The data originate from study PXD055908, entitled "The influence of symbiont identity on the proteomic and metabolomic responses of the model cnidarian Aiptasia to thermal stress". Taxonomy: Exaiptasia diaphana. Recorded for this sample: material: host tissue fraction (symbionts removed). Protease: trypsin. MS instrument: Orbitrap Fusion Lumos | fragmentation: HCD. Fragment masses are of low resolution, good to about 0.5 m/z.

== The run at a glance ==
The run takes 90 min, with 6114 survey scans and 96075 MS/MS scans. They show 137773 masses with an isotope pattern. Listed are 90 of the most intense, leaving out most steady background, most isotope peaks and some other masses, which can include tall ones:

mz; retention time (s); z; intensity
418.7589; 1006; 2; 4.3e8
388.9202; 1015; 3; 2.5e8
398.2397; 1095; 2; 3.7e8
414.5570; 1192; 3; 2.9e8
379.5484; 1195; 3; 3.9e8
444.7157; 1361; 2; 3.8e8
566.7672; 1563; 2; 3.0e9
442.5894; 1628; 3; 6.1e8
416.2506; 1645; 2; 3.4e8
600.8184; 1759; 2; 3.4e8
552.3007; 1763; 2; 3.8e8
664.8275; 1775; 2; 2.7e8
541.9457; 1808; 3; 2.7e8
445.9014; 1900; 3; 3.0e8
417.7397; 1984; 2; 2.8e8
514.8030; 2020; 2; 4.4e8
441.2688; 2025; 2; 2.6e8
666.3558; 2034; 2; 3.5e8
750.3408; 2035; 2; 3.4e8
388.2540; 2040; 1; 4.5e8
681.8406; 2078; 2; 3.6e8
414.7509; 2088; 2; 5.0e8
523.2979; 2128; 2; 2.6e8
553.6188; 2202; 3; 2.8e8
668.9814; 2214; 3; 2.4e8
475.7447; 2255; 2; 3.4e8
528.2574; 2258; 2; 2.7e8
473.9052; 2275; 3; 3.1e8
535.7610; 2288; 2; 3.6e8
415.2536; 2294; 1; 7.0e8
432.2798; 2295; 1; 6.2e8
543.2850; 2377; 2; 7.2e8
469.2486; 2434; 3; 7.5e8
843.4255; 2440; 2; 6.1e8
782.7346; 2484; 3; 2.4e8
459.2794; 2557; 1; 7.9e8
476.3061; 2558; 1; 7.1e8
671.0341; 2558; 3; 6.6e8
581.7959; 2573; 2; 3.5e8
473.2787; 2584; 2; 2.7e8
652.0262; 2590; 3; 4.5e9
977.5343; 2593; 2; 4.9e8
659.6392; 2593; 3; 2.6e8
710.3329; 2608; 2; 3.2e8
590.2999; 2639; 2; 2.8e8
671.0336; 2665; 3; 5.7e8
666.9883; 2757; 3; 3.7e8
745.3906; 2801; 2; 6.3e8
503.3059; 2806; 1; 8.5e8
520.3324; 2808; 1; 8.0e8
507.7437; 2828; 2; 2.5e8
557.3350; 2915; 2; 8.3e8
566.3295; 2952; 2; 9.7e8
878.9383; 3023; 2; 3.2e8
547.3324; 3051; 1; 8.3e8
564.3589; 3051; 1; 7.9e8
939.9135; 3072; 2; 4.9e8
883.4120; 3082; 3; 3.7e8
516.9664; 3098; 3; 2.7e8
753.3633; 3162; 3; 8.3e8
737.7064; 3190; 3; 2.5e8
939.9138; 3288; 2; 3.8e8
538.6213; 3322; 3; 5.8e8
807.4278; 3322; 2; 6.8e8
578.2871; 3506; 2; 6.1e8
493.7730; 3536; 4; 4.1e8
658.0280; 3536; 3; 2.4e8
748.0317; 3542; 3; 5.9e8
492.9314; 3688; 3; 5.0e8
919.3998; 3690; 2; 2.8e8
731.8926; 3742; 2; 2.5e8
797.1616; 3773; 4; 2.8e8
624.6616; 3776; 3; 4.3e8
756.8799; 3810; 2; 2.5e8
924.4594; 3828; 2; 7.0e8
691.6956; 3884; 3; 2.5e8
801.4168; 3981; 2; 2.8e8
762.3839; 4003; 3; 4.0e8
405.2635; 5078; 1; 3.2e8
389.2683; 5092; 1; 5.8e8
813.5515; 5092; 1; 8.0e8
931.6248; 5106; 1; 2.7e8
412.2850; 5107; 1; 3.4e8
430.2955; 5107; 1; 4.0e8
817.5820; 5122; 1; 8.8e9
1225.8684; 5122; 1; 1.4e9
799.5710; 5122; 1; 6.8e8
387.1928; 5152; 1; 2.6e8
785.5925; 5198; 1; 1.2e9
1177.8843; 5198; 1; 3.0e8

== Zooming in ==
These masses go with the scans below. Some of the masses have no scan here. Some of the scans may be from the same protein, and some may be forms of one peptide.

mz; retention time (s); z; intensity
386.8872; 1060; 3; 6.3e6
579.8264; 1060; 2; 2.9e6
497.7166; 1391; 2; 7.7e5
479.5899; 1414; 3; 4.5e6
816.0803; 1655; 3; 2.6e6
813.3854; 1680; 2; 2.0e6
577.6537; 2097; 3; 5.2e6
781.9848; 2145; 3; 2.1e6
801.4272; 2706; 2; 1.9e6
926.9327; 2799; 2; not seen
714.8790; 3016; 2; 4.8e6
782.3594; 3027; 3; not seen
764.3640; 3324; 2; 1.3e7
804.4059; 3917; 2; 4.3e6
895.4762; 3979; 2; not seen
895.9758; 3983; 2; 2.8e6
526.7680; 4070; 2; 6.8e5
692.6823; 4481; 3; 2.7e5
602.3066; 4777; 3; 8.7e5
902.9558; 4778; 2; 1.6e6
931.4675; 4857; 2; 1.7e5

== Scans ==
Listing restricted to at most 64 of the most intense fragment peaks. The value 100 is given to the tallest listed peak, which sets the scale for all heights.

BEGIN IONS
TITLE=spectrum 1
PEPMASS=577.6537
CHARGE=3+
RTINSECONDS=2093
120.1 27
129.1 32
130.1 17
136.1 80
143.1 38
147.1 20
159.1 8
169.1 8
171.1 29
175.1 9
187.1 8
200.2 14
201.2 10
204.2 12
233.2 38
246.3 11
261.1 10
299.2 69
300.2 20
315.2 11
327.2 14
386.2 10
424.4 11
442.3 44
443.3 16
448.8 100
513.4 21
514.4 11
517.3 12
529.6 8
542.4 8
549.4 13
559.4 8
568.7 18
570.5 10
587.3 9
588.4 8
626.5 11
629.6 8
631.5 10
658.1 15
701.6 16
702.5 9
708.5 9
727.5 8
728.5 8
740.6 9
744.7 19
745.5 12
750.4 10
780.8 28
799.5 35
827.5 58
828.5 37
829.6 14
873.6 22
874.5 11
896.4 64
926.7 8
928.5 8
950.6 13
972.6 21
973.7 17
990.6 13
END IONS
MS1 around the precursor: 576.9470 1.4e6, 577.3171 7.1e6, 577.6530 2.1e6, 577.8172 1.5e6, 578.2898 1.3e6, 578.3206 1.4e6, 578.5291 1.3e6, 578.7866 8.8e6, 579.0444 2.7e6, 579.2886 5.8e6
Possible peptides:
- AVASSGGDIVELNTIRK picked at isotope +1 [99%]
Source protein: Glycerate kinase (A0A913WY31)
Annotation:
  147.1 y1
  517.3 y4
  631.5 y5
  873.6 y7
  972.6 y8
  629.6 y11(2+)
  701.6 y13(2+)
  780.8 y15(2+)
  171.1 b2
  129.1 y1-H2O
  727.5 y6-NH3
  143.1 a2
  658.1 y12(2+) or b14(2+)
  874.5 y7 13C

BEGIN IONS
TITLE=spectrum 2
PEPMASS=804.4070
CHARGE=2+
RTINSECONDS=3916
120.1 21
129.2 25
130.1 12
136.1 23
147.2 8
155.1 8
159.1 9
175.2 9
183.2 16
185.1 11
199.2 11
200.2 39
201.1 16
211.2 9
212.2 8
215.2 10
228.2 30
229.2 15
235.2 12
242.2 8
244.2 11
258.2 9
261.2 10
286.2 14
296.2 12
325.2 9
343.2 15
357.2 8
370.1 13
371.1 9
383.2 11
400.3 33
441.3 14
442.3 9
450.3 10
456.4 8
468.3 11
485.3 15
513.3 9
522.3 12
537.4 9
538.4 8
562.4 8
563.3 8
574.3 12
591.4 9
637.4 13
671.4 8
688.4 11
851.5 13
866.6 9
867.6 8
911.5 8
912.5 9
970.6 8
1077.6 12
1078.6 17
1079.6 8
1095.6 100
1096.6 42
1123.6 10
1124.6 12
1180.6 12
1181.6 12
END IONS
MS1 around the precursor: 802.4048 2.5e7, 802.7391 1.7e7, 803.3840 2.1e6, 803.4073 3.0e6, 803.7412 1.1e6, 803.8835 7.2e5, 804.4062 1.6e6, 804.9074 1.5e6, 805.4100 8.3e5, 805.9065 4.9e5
Possible peptides:
- NLDGIPFTLDNFNK [99%]
Source protein: Zyxin (A0A913YH93)
Annotation:
  147.2 y1
  261.2 y2
  522.3 y4
  637.4 y5
  851.5 y7
  1095.6 y9
  228.2 b2
  343.2 b3
  400.3 b4
  513.3 b5
  129.2 y1-H2O
  244.2 y2-NH3
  1077.6 y9-H2O
  1078.6 y9-NH3
  211.2 b2-NH3
  325.2 b3-H2O
  383.2 b4-NH3
  200.2 a2
  485.3 a5
  120.1 imm(F)
  1079.6 y9-NH3 13C
  1096.6 y9 13C

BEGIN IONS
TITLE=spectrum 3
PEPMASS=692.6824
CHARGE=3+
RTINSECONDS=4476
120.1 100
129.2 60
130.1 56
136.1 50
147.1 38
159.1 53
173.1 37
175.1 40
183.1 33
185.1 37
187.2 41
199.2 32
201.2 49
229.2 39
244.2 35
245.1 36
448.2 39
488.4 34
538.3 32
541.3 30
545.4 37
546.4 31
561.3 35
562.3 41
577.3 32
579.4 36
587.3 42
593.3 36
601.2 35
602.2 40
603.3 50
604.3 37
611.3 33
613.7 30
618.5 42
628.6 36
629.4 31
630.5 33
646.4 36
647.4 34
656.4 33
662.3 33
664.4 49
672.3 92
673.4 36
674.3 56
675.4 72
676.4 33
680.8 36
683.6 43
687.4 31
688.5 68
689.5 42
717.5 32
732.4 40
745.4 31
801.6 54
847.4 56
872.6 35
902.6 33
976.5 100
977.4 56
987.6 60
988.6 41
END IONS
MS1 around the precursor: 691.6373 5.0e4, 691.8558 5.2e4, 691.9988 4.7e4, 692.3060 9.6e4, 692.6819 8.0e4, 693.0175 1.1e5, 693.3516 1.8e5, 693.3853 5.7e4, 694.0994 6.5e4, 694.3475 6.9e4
Possible peptides:
- DRTTEEDELDALTDLLVK [99%]
Source protein: Zyxin (A0A913YH93)
Annotation:
  147.1 y1
  587.3 y5
  688.5 y6
  801.6 y7
  872.6 y8
  987.6 y9
  187.2 b3(2+)
  603.3 b5
  732.4 b6
  847.4 b7
  976.5 b8
  545.4 b9(2+)
  745.4 b13(2+)
  129.2 y1-H2O
  244.2 a2
  977.4 b8 13C
  988.6 y9 13C

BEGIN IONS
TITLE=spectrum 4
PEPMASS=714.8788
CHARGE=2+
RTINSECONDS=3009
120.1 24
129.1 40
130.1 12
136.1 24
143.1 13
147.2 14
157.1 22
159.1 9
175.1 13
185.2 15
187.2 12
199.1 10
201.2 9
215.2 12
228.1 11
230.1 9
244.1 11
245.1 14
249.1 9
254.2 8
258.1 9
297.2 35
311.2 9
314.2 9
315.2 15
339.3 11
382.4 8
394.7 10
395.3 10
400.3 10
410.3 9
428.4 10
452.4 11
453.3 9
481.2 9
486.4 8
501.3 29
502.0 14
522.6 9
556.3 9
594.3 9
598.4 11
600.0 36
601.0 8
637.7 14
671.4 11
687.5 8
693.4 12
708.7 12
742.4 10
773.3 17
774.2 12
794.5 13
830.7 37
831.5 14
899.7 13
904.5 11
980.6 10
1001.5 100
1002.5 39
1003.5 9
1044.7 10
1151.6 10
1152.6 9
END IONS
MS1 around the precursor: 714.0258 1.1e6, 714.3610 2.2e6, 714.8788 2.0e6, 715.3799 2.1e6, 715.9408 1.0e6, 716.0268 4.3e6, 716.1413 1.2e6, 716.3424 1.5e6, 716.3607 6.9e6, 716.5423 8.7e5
Possible peptides:
- GVASIPC[Carbamidomethyl]GLQDAIK [99%]
Source protein: Glycerate kinase (A0A913WY31)
Annotation:
  147.2 y1
  687.5 y6
  904.5 y8
  1001.5 y9
  501.3 y9(2+)
  157.1 b2
  228.1 b3
  315.2 b4
  428.4 b5
  742.4 b8
  314.2 y3-NH3
  556.3 y5-H2O
  297.2 b4-H2O
  410.3 b5-H2O
  1151.6 b12-H2O
  129.1 a2
  400.3 a5
  1002.5 y9 13C
  1152.6 b12-H2O 13C

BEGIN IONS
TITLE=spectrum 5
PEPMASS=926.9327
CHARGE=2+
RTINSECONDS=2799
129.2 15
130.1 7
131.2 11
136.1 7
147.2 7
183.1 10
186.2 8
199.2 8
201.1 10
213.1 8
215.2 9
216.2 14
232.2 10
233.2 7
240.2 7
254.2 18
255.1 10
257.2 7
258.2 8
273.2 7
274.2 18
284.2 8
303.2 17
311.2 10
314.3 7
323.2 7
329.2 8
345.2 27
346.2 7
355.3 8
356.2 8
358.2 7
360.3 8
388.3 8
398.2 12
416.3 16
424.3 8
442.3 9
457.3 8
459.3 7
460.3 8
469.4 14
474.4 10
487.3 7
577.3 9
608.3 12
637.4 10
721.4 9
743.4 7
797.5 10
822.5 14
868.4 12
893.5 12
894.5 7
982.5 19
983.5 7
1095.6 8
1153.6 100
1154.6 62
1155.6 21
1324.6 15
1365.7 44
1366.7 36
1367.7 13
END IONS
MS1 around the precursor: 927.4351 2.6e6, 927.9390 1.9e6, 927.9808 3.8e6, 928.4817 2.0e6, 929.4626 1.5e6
Possible peptides:
- LC[Carbamidomethyl]AAIDNLNAC[Carbamidomethyl]YNAAAK [99%]
Source protein: Secreted protein (A0A913XC68)
Annotation:
  147.2 y1
  360.3 y4
  474.4 y5
  637.4 y6
  797.5 y7
  868.4 y8
  982.5 y9
  1095.6 y10
  1324.6 y12
  274.2 b2
  345.2 b3
  416.3 b4
  129.2 y1-H2O
  201.1 y2-NH3
  457.3 y5-NH3
  257.2 b2-NH3
  398.2 b4-H2O
  388.3 a4
  136.1 imm(Y)
  983.5 y9 13C

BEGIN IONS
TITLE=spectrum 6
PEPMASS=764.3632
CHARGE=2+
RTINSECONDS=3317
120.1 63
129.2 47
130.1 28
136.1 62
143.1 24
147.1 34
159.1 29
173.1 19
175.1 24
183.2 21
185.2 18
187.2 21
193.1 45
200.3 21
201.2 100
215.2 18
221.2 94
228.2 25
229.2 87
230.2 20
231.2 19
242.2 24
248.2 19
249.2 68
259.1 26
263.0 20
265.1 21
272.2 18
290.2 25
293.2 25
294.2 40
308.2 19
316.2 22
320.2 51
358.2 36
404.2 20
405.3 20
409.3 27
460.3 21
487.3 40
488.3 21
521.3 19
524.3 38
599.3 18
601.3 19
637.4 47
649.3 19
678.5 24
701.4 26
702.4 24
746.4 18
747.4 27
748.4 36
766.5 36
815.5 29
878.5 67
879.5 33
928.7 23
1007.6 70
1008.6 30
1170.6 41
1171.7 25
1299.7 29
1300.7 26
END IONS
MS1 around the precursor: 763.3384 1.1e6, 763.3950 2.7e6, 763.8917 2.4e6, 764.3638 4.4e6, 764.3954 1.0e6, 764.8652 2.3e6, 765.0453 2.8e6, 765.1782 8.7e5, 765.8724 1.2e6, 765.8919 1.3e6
Possible peptides:
- VEEYEIQIDDFK [99%]
Source protein: PRKC apoptosis WT1 regulator protein (A0A913XDH6)
Annotation:
  147.1 y1
  294.2 y2
  409.3 y3
  524.3 y4
  637.4 y5
  878.5 y7
  1007.6 y8
  1170.6 y9
  1299.7 y10
  229.2 b2
  358.2 b3
  521.3 b4
  129.2 y1-H2O
  747.4 y6-H2O
  201.2 a2
  120.1 imm(F)
  136.1 imm(Y)
  879.5 y7 13C
  1008.6 y8 13C
  1171.7 y9 13C
  1300.7 y10 13C

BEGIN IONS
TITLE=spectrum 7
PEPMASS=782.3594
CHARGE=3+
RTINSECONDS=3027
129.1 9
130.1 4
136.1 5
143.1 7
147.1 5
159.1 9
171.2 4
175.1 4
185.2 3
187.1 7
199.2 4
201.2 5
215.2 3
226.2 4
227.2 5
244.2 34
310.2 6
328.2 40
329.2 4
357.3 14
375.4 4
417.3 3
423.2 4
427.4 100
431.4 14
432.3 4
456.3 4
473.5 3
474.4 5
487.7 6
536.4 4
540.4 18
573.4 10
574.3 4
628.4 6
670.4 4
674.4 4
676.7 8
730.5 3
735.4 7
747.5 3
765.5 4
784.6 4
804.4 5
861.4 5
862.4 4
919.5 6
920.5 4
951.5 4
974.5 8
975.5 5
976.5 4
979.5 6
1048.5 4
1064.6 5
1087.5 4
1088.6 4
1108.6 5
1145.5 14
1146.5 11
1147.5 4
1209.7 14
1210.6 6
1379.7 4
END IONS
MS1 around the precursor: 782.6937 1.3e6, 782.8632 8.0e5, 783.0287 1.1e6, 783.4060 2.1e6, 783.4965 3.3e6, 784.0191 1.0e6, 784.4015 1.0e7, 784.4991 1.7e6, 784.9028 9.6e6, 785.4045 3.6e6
Possible peptides:
- C[Carbamidomethyl]AFC[Carbamidomethyl]H[Carbamidomethyl]QLILPEDGQDETVR [45%]
- [Carbamidomethyl]-C[Carbamidomethyl]AFC[Carbamidomethyl]HQLILPEDGQDETVR [40%]
- none of these [15%]
Same sequence; the site is what is uncertain.
Source protein: Zyxin (A0A913YH93)
Annotation (best match):
  175.1 y1
  375.4 y3
  310.2 y5(2+)
  747.5 y6
  804.4 y7
  919.5 y8
  1048.5 y9
  1145.5 y10
  573.4 y10(2+)
  861.4 b6
  431.4 b6(2+)
  974.5 b7
  487.7 b7(2+)
  1087.5 b8
  357.3 y3-H2O
  920.5 y8 13C
  975.5 b7 13C
  1146.5 y10 13C

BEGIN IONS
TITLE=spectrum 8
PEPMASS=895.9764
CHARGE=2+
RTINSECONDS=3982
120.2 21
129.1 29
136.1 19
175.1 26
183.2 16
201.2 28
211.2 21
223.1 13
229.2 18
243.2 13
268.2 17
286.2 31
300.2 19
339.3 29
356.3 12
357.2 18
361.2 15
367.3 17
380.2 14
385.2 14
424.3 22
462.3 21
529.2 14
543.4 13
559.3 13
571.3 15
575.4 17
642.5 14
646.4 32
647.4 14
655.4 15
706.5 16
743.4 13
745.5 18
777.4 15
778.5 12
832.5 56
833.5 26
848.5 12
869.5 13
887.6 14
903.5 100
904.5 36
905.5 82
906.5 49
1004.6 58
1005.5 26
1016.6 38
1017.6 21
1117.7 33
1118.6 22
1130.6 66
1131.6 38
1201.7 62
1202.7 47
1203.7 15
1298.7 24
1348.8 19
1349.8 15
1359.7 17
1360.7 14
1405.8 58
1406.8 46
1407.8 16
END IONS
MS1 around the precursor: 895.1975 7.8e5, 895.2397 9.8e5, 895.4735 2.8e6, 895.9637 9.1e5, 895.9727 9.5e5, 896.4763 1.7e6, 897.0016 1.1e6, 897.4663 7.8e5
Possible peptides:
- EVGVGFANLASVALTGER picked at isotope +1 [99%]
Source protein: Glycerate kinase (A0A913WY31)
Annotation:
  175.1 y1
  361.2 y3
  462.3 y4
  575.4 y5
  646.4 y6
  745.5 y7
  832.5 y8
  903.5 y9
  1016.6 y10
  1130.6 y11
  1201.7 y12
  1348.8 y13
  1405.8 y14
  229.2 b2
  286.2 b3
  385.2 b4
  887.6 b9
  211.2 b2-H2O
  268.2 b3-H2O
  367.3 b4-H2O
  424.3 b5-H2O
  571.3 b6-H2O
  642.5 b7-H2O
  869.5 b9-H2O
  201.2 a2
  357.2 a4
  120.2 imm(F)
  647.4 y6 13C
  833.5 y8 13C
  904.5 y9 13C
  1017.6 y10 13C
  1131.6 y11 13C
  1202.7 y12 13C
  1349.8 y13 13C
  1406.8 y14 13C

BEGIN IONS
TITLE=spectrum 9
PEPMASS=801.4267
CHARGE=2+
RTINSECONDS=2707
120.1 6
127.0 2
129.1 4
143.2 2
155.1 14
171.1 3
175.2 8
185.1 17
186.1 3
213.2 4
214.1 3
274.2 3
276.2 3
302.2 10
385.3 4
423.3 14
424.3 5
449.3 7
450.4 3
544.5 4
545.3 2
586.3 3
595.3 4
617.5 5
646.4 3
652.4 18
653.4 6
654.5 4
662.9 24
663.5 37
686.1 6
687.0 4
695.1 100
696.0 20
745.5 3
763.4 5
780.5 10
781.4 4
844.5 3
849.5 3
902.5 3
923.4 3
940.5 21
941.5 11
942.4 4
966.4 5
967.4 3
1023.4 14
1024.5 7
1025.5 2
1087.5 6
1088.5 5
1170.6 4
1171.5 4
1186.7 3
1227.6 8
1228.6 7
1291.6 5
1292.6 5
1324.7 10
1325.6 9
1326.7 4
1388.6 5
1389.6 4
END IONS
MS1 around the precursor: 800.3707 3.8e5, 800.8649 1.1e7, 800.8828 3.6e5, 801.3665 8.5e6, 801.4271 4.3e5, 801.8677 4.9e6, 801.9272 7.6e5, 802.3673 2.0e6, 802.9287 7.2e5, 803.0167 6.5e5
Possible peptides:
- AVASSGGDIVELNTIR [70%]
- none of these [30%]
Source protein: Glycerate kinase (A0A913WY31), if the peptide is right
Annotation:
  175.2 y1
  745.5 y6
  844.5 y7
  1186.7 y11
  171.1 b2
  940.5 y8-NH3
  143.2 a2
  941.5 y8-NH3 13C

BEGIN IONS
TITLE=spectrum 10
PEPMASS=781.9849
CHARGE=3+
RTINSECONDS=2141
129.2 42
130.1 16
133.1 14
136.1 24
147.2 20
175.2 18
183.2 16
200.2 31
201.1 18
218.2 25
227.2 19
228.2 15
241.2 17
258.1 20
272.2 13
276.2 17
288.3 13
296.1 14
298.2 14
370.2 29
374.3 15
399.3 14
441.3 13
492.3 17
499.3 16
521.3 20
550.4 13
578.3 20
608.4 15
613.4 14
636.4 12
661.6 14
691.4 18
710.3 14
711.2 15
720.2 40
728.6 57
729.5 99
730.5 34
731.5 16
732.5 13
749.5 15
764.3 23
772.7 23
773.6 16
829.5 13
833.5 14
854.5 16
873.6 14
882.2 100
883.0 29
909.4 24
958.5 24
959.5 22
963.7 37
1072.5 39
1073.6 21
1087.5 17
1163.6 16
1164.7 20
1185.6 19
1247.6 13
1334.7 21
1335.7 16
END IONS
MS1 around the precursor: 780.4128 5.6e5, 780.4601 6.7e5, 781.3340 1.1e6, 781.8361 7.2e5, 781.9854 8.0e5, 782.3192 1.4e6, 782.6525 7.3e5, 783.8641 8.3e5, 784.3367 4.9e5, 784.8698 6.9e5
Possible peptides:
- GGSGC[Carbamidomethyl]YPLDDHLYC[Carbamidomethyl]QEC[Carbamidomethyl]NAK [99%]
Source protein: Zyxin (A0A913YH93)
Annotation:
  147.2 y1
  218.2 y2
  492.3 y4
  749.5 y6
  909.4 y7
  1072.5 y8
  1185.6 y9
  833.5 y13(2+)
  882.2 y14(2+)
  963.7 y15(2+)
  129.2 y1-H2O
  200.2 y2-H2O
  764.3 a8
  136.1 imm(Y)
  1073.6 y8 13C

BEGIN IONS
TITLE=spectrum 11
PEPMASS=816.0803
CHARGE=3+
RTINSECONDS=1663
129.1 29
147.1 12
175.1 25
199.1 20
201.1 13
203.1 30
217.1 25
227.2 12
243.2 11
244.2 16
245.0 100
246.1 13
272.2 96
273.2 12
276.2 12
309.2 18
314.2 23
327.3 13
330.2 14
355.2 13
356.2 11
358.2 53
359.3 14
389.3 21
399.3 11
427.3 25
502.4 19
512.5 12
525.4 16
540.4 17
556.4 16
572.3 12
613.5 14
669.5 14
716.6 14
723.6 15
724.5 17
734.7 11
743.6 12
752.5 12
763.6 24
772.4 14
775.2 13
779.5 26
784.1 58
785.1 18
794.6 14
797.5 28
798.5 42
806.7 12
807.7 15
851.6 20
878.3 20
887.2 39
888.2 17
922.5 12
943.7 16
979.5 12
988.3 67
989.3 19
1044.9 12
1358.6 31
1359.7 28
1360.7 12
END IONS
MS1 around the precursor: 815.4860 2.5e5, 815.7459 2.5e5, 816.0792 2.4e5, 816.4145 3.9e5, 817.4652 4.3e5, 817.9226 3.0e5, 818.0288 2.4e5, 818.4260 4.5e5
Possible peptides: no reliable match

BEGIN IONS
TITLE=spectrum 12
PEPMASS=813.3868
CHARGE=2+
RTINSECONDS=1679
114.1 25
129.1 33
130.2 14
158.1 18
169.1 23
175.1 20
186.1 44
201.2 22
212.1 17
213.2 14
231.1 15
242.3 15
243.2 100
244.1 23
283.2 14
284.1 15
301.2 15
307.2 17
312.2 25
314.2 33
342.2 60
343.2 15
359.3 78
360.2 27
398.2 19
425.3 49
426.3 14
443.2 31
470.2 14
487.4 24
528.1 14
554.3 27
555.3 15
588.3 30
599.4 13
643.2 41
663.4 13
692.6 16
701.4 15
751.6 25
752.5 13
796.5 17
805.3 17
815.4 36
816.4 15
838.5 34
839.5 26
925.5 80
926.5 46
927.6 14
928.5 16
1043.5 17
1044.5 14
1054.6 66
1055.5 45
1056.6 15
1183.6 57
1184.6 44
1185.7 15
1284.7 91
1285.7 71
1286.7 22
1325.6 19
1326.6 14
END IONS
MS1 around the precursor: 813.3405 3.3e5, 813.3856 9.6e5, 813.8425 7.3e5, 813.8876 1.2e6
Possible peptides:
- [Acetyl]-AEVTEESSYTKPSR [99%]
Source protein: PRKC apoptosis WT1 regulator protein (A0A913XDH6)
Annotation:
  175.1 y1
  359.3 y3
  487.4 y4
  588.3 y5
  751.6 y6
  838.5 y7
  925.5 y8
  1054.6 y9
  1183.6 y10
  1284.7 y11
  643.2 y11(2+)
  692.6 y12(2+)
  114.1 b1
  243.2 b2
  342.2 b3
  443.2 b4
  701.4 b6
  158.1 y1-NH3
  470.2 y4-NH3
  425.3 b4-H2O
  554.3 b5-H2O
  314.2 a3
  360.2 y3 13C
  426.3 b4-H2O 13C
  752.5 y6 13C
  926.5 y8 13C
  1055.5 y9 13C
  1184.6 y10 13C
  1285.7 y11 13C

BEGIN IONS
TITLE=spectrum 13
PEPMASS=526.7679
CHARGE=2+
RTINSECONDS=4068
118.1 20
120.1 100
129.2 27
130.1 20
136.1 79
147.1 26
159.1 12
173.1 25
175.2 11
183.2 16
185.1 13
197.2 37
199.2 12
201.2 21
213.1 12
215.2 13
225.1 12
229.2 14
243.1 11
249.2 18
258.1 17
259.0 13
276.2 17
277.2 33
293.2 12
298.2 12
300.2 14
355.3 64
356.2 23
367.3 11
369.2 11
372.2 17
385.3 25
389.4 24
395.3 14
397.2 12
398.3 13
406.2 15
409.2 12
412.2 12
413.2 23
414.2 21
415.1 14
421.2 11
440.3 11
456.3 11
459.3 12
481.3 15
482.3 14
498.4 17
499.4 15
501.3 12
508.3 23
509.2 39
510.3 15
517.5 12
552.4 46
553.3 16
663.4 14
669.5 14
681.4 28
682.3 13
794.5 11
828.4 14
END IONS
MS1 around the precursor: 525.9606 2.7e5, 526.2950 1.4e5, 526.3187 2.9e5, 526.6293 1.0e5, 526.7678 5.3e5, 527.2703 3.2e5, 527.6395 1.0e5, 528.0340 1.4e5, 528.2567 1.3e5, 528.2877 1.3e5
Possible peptides:
- [Gln->pyro-Glu]-QIFEYLEK [90%]
Source protein: Eukaryotic translation initiation factor 3 subunit E (A0A913WT76)
Annotation:
  147.1 y1
  276.2 y2
  389.4 y3
  552.4 y4
  681.4 y5
  828.4 y6
  225.1 b2
  372.2 b3
  501.3 b4
  129.2 y1-H2O
  663.4 y5-H2O
  355.3 b3-NH3
  197.2 a2
  120.1 imm(F)
  136.1 imm(Y)
  553.3 y4 13C
  682.3 y5 13C

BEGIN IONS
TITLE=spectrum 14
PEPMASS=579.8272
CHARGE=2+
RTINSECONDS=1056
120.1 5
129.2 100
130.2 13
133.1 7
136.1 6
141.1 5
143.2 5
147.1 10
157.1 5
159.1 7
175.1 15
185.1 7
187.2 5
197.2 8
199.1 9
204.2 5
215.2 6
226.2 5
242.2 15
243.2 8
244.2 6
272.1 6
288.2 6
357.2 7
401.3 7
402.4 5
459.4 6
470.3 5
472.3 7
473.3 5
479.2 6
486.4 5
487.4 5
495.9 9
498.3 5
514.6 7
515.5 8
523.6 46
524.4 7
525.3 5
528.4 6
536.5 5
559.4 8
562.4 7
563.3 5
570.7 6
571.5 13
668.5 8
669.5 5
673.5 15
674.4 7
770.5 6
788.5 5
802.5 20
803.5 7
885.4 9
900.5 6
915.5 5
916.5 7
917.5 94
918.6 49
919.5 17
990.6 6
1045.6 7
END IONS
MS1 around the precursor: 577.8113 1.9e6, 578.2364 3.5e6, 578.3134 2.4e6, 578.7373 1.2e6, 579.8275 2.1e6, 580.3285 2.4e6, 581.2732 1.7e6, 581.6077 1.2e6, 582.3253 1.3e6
Possible peptides:
- LKDENSALLR [99%]
Source protein: PRKC apoptosis WT1 regulator protein (A0A913XDH6)
Annotation:
  175.1 y1
  288.2 y2
  401.3 y3
  472.3 y4
  559.4 y5
  673.5 y6
  802.5 y7
  917.5 y8
  1045.6 y9
  523.6 y9(2+)
  242.2 b2
  357.2 b3
  157.1 y1-H2O
  900.5 y8-NH3
  674.4 y6 13C
  803.5 y7 13C
  918.6 y8 13C

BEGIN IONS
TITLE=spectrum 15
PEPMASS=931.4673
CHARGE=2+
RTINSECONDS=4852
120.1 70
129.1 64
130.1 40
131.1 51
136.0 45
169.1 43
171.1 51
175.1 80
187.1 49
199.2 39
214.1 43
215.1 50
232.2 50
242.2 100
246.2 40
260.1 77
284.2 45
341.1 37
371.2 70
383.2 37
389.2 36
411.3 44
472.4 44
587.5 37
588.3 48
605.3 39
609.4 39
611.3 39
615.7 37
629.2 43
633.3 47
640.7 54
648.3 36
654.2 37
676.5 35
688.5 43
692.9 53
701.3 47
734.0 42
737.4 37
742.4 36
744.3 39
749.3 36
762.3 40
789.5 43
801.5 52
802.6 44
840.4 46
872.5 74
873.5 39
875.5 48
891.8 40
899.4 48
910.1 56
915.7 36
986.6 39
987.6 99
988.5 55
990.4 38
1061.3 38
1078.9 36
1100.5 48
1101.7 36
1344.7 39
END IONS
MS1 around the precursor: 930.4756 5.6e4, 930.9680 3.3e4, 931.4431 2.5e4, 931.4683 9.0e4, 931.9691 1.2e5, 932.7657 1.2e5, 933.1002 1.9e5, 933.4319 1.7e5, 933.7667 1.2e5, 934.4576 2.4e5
Compared with scan 3, this peptide measures about 214.11 Da lighter. Shared peaks include that scan's y5, y6, y7, y8 and y9. Moved by the same mass: scan 3's b5 to 389.2 (b3 here), b7 to 633.3 (b5 here), b8 to 762.3 (b6 here).
Possible peptides:
- [Carbamidomethyl]-TTEEDELDALTDLLVK [70%]
- none of these [30%]
Source protein: Zyxin (A0A913YH93), if the peptide is right
Annotation:
  246.2 y2
  472.4 y4
  587.5 y5
  688.5 y6
  801.5 y7
  872.5 y8
  987.6 y9
  1344.7 y12
  737.4 y13(2+)
  260.1 b2
  389.2 b3
  633.3 b5
  762.3 b6
  875.5 b7
  990.4 b8
  129.1 y1-H2O
  371.2 b3-H2O
  744.3 b6-H2O
  131.1 a1
  232.2 a2
  873.5 y8 13C
  988.5 y9 13C

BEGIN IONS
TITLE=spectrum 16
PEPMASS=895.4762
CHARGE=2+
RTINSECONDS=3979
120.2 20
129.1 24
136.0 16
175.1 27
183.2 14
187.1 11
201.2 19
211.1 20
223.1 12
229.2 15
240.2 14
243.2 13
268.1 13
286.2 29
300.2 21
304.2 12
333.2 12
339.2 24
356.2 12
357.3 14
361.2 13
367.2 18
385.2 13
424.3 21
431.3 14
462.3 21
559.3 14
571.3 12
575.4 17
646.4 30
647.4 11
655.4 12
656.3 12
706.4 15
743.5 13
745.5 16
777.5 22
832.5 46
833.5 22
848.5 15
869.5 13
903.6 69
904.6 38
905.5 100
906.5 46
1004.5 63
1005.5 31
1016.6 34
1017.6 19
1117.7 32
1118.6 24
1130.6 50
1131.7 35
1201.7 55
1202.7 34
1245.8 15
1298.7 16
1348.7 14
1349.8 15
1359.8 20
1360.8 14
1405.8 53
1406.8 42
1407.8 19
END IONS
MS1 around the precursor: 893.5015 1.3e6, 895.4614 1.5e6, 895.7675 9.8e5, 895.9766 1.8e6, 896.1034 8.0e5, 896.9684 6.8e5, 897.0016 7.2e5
Possible peptides:
- EVGVGFANLASVALTGER [99%]
Source protein: Glycerate kinase (A0A913WY31)
Annotation:
  175.1 y1
  304.2 y2
  361.2 y3
  462.3 y4
  575.4 y5
  646.4 y6
  745.5 y7
  832.5 y8
  903.6 y9
  1016.6 y10
  1130.6 y11
  1201.7 y12
  1348.7 y13
  1405.8 y14
  229.2 b2
  286.2 b3
  385.2 b4
  211.1 b2-H2O
  268.1 b3-H2O
  367.2 b4-H2O
  424.3 b5-H2O
  571.3 b6-H2O
  869.5 b9-H2O
  201.2 a2
  357.3 a4
  120.2 imm(F)
  647.4 y6 13C
  833.5 y8 13C
  904.6 y9 13C
  1017.6 y10 13C
  1131.7 y11 13C
  1202.7 y12 13C
  1349.8 y13 13C
  1406.8 y14 13C

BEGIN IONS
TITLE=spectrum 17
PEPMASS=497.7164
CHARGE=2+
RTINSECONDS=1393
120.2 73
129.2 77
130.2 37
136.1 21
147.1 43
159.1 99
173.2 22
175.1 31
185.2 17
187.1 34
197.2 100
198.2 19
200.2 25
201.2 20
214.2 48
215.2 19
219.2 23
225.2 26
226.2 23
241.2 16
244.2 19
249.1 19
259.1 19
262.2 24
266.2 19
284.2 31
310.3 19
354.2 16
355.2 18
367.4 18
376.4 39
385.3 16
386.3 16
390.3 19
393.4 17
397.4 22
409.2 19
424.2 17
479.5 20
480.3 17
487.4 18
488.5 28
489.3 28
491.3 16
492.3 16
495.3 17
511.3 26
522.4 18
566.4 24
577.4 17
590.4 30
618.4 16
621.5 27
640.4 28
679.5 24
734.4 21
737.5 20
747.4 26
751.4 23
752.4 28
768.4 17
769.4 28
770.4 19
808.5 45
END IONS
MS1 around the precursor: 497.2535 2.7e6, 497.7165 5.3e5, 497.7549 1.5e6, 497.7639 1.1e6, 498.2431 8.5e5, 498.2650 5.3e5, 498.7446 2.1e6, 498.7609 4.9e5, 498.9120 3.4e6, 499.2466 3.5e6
Possible peptides: no reliable match

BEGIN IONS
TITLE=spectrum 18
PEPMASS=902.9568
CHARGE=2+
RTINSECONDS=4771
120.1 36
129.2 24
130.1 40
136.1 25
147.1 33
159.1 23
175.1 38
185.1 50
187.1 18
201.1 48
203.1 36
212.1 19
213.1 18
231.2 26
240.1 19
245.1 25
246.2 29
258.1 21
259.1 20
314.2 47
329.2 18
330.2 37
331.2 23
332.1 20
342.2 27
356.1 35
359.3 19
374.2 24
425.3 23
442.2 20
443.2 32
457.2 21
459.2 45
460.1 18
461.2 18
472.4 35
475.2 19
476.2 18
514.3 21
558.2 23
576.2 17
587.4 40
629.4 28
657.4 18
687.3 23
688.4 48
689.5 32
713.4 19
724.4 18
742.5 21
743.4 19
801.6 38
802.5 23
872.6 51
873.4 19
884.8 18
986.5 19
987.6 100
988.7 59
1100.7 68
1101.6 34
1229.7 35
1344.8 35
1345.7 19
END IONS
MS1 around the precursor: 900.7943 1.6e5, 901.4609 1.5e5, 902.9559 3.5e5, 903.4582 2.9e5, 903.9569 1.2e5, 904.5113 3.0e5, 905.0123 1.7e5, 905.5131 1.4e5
Against scan 3, the neutral mass is about 271.13 Da lighter. Recurring here: scan 3's y1, y5, y6, y7, y8 and y9. Moved by the same mass: scan 3's b6 to 461.2 (b4 here), b7 to 576.2 (b5 here).
Possible peptides:
- TTEEDELDALTDLLVK [99%]
Source protein: Zyxin (A0A913YH93)
Annotation:
  147.1 y1
  246.2 y2
  359.3 y3
  472.4 y4
  587.4 y5
  688.4 y6
  801.6 y7
  872.6 y8
  987.6 y9
  1100.7 y10
  1229.7 y11
  1344.8 y12
  203.1 b2
  461.2 b4
  576.2 b5
  129.2 y1-H2O
  130.1 y1-NH3
  342.2 y3-NH3
  185.1 b2-H2O
  314.2 b3-H2O
  443.2 b4-H2O
  558.2 b5-H2O
  687.3 b6-H2O
  986.5 b9-H2O
  175.1 a2
  802.5 y7 13C
  873.4 y8 13C
  988.7 y9 13C
  1101.6 y10 13C
  1345.7 y12 13C

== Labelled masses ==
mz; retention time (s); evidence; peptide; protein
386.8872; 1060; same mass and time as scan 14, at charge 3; LKDENSALLR; PRKC apoptosis WT1 regulator protein (A0A913XDH6)
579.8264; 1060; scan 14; LKDENSALLR; PRKC apoptosis WT1 regulator protein (A0A913XDH6)
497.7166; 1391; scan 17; no label; -
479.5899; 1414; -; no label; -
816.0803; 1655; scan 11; no label; -
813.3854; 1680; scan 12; [Acetyl]-AEVTEESSYTKPSR; PRKC apoptosis WT1 regulator protein (A0A913XDH6)
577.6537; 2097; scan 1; AVASSGGDIVELNTIRK picked at isotope +1; Glycerate kinase (A0A913WY31)
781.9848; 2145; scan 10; GGSGC[Carbamidomethyl]YPLDDHLYC[Carbamidomethyl]QEC[Carbamidomethyl]NAK; Zyxin (A0A913YH93)
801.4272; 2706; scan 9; AVASSGGDIVELNTIR (uncertain); Glycerate kinase (A0A913WY31), if the peptide is right
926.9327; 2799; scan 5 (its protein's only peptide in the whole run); LC[Carbamidomethyl]AAIDNLNAC[Carbamidomethyl]YNAAAK; Secreted protein (A0A913XC68) (rests on one peptide)
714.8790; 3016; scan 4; GVASIPC[Carbamidomethyl]GLQDAIK; Glycerate kinase (A0A913WY31)
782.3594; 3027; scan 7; C[Carbamidomethyl]AFC[Carbamidomethyl]H[Carbamidomethyl]QLILPEDGQDETVR (site uncertain); Zyxin (A0A913YH93)
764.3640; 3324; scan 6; VEEYEIQIDDFK; PRKC apoptosis WT1 regulator protein (A0A913XDH6)
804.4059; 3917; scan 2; NLDGIPFTLDNFNK; Zyxin (A0A913YH93)
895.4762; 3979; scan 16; EVGVGFANLASVALTGER; Glycerate kinase (A0A913WY31)
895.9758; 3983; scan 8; EVGVGFANLASVALTGER picked at isotope +1; Glycerate kinase (A0A913WY31)
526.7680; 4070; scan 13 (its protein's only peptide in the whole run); [Gln->pyro-Glu]-QIFEYLEK; Eukaryotic translation initiation factor 3 subunit E (A0A913WT76) (rests on one peptide)
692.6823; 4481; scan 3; DRTTEEDELDALTDLLVK; Zyxin (A0A913YH93)
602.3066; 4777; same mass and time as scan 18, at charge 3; TTEEDELDALTDLLVK; Zyxin (A0A913YH93)
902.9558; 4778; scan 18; TTEEDELDALTDLLVK; Zyxin (A0A913YH93)
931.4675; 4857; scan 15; [Carbamidomethyl]-TTEEDELDALTDLLVK (uncertain); Zyxin (A0A913YH93), if the peptide is right

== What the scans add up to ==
- Scans 1, 4, 8 and 16: 3 peptides of Glycerate kinase (A0A913WY31). These scans cover residues 92-105, 189-205 and 334-351 of its 507 residues. Scan 9 may belong here too.
- Scans 2, 3, 7, 10 and 18: 5 peptides of Zyxin (A0A913YH93). These scans cover residues 47-64, 170-183, 198-216 and 243-262 of its 282 residues. Scan 15 may belong here too.
- Scans 6, 12 and 14: 3 peptides of PRKC apoptosis WT1 regulator protein (A0A913XDH6). These scans cover residues 2-15, 203-214 and 234-243 of its 253 residues.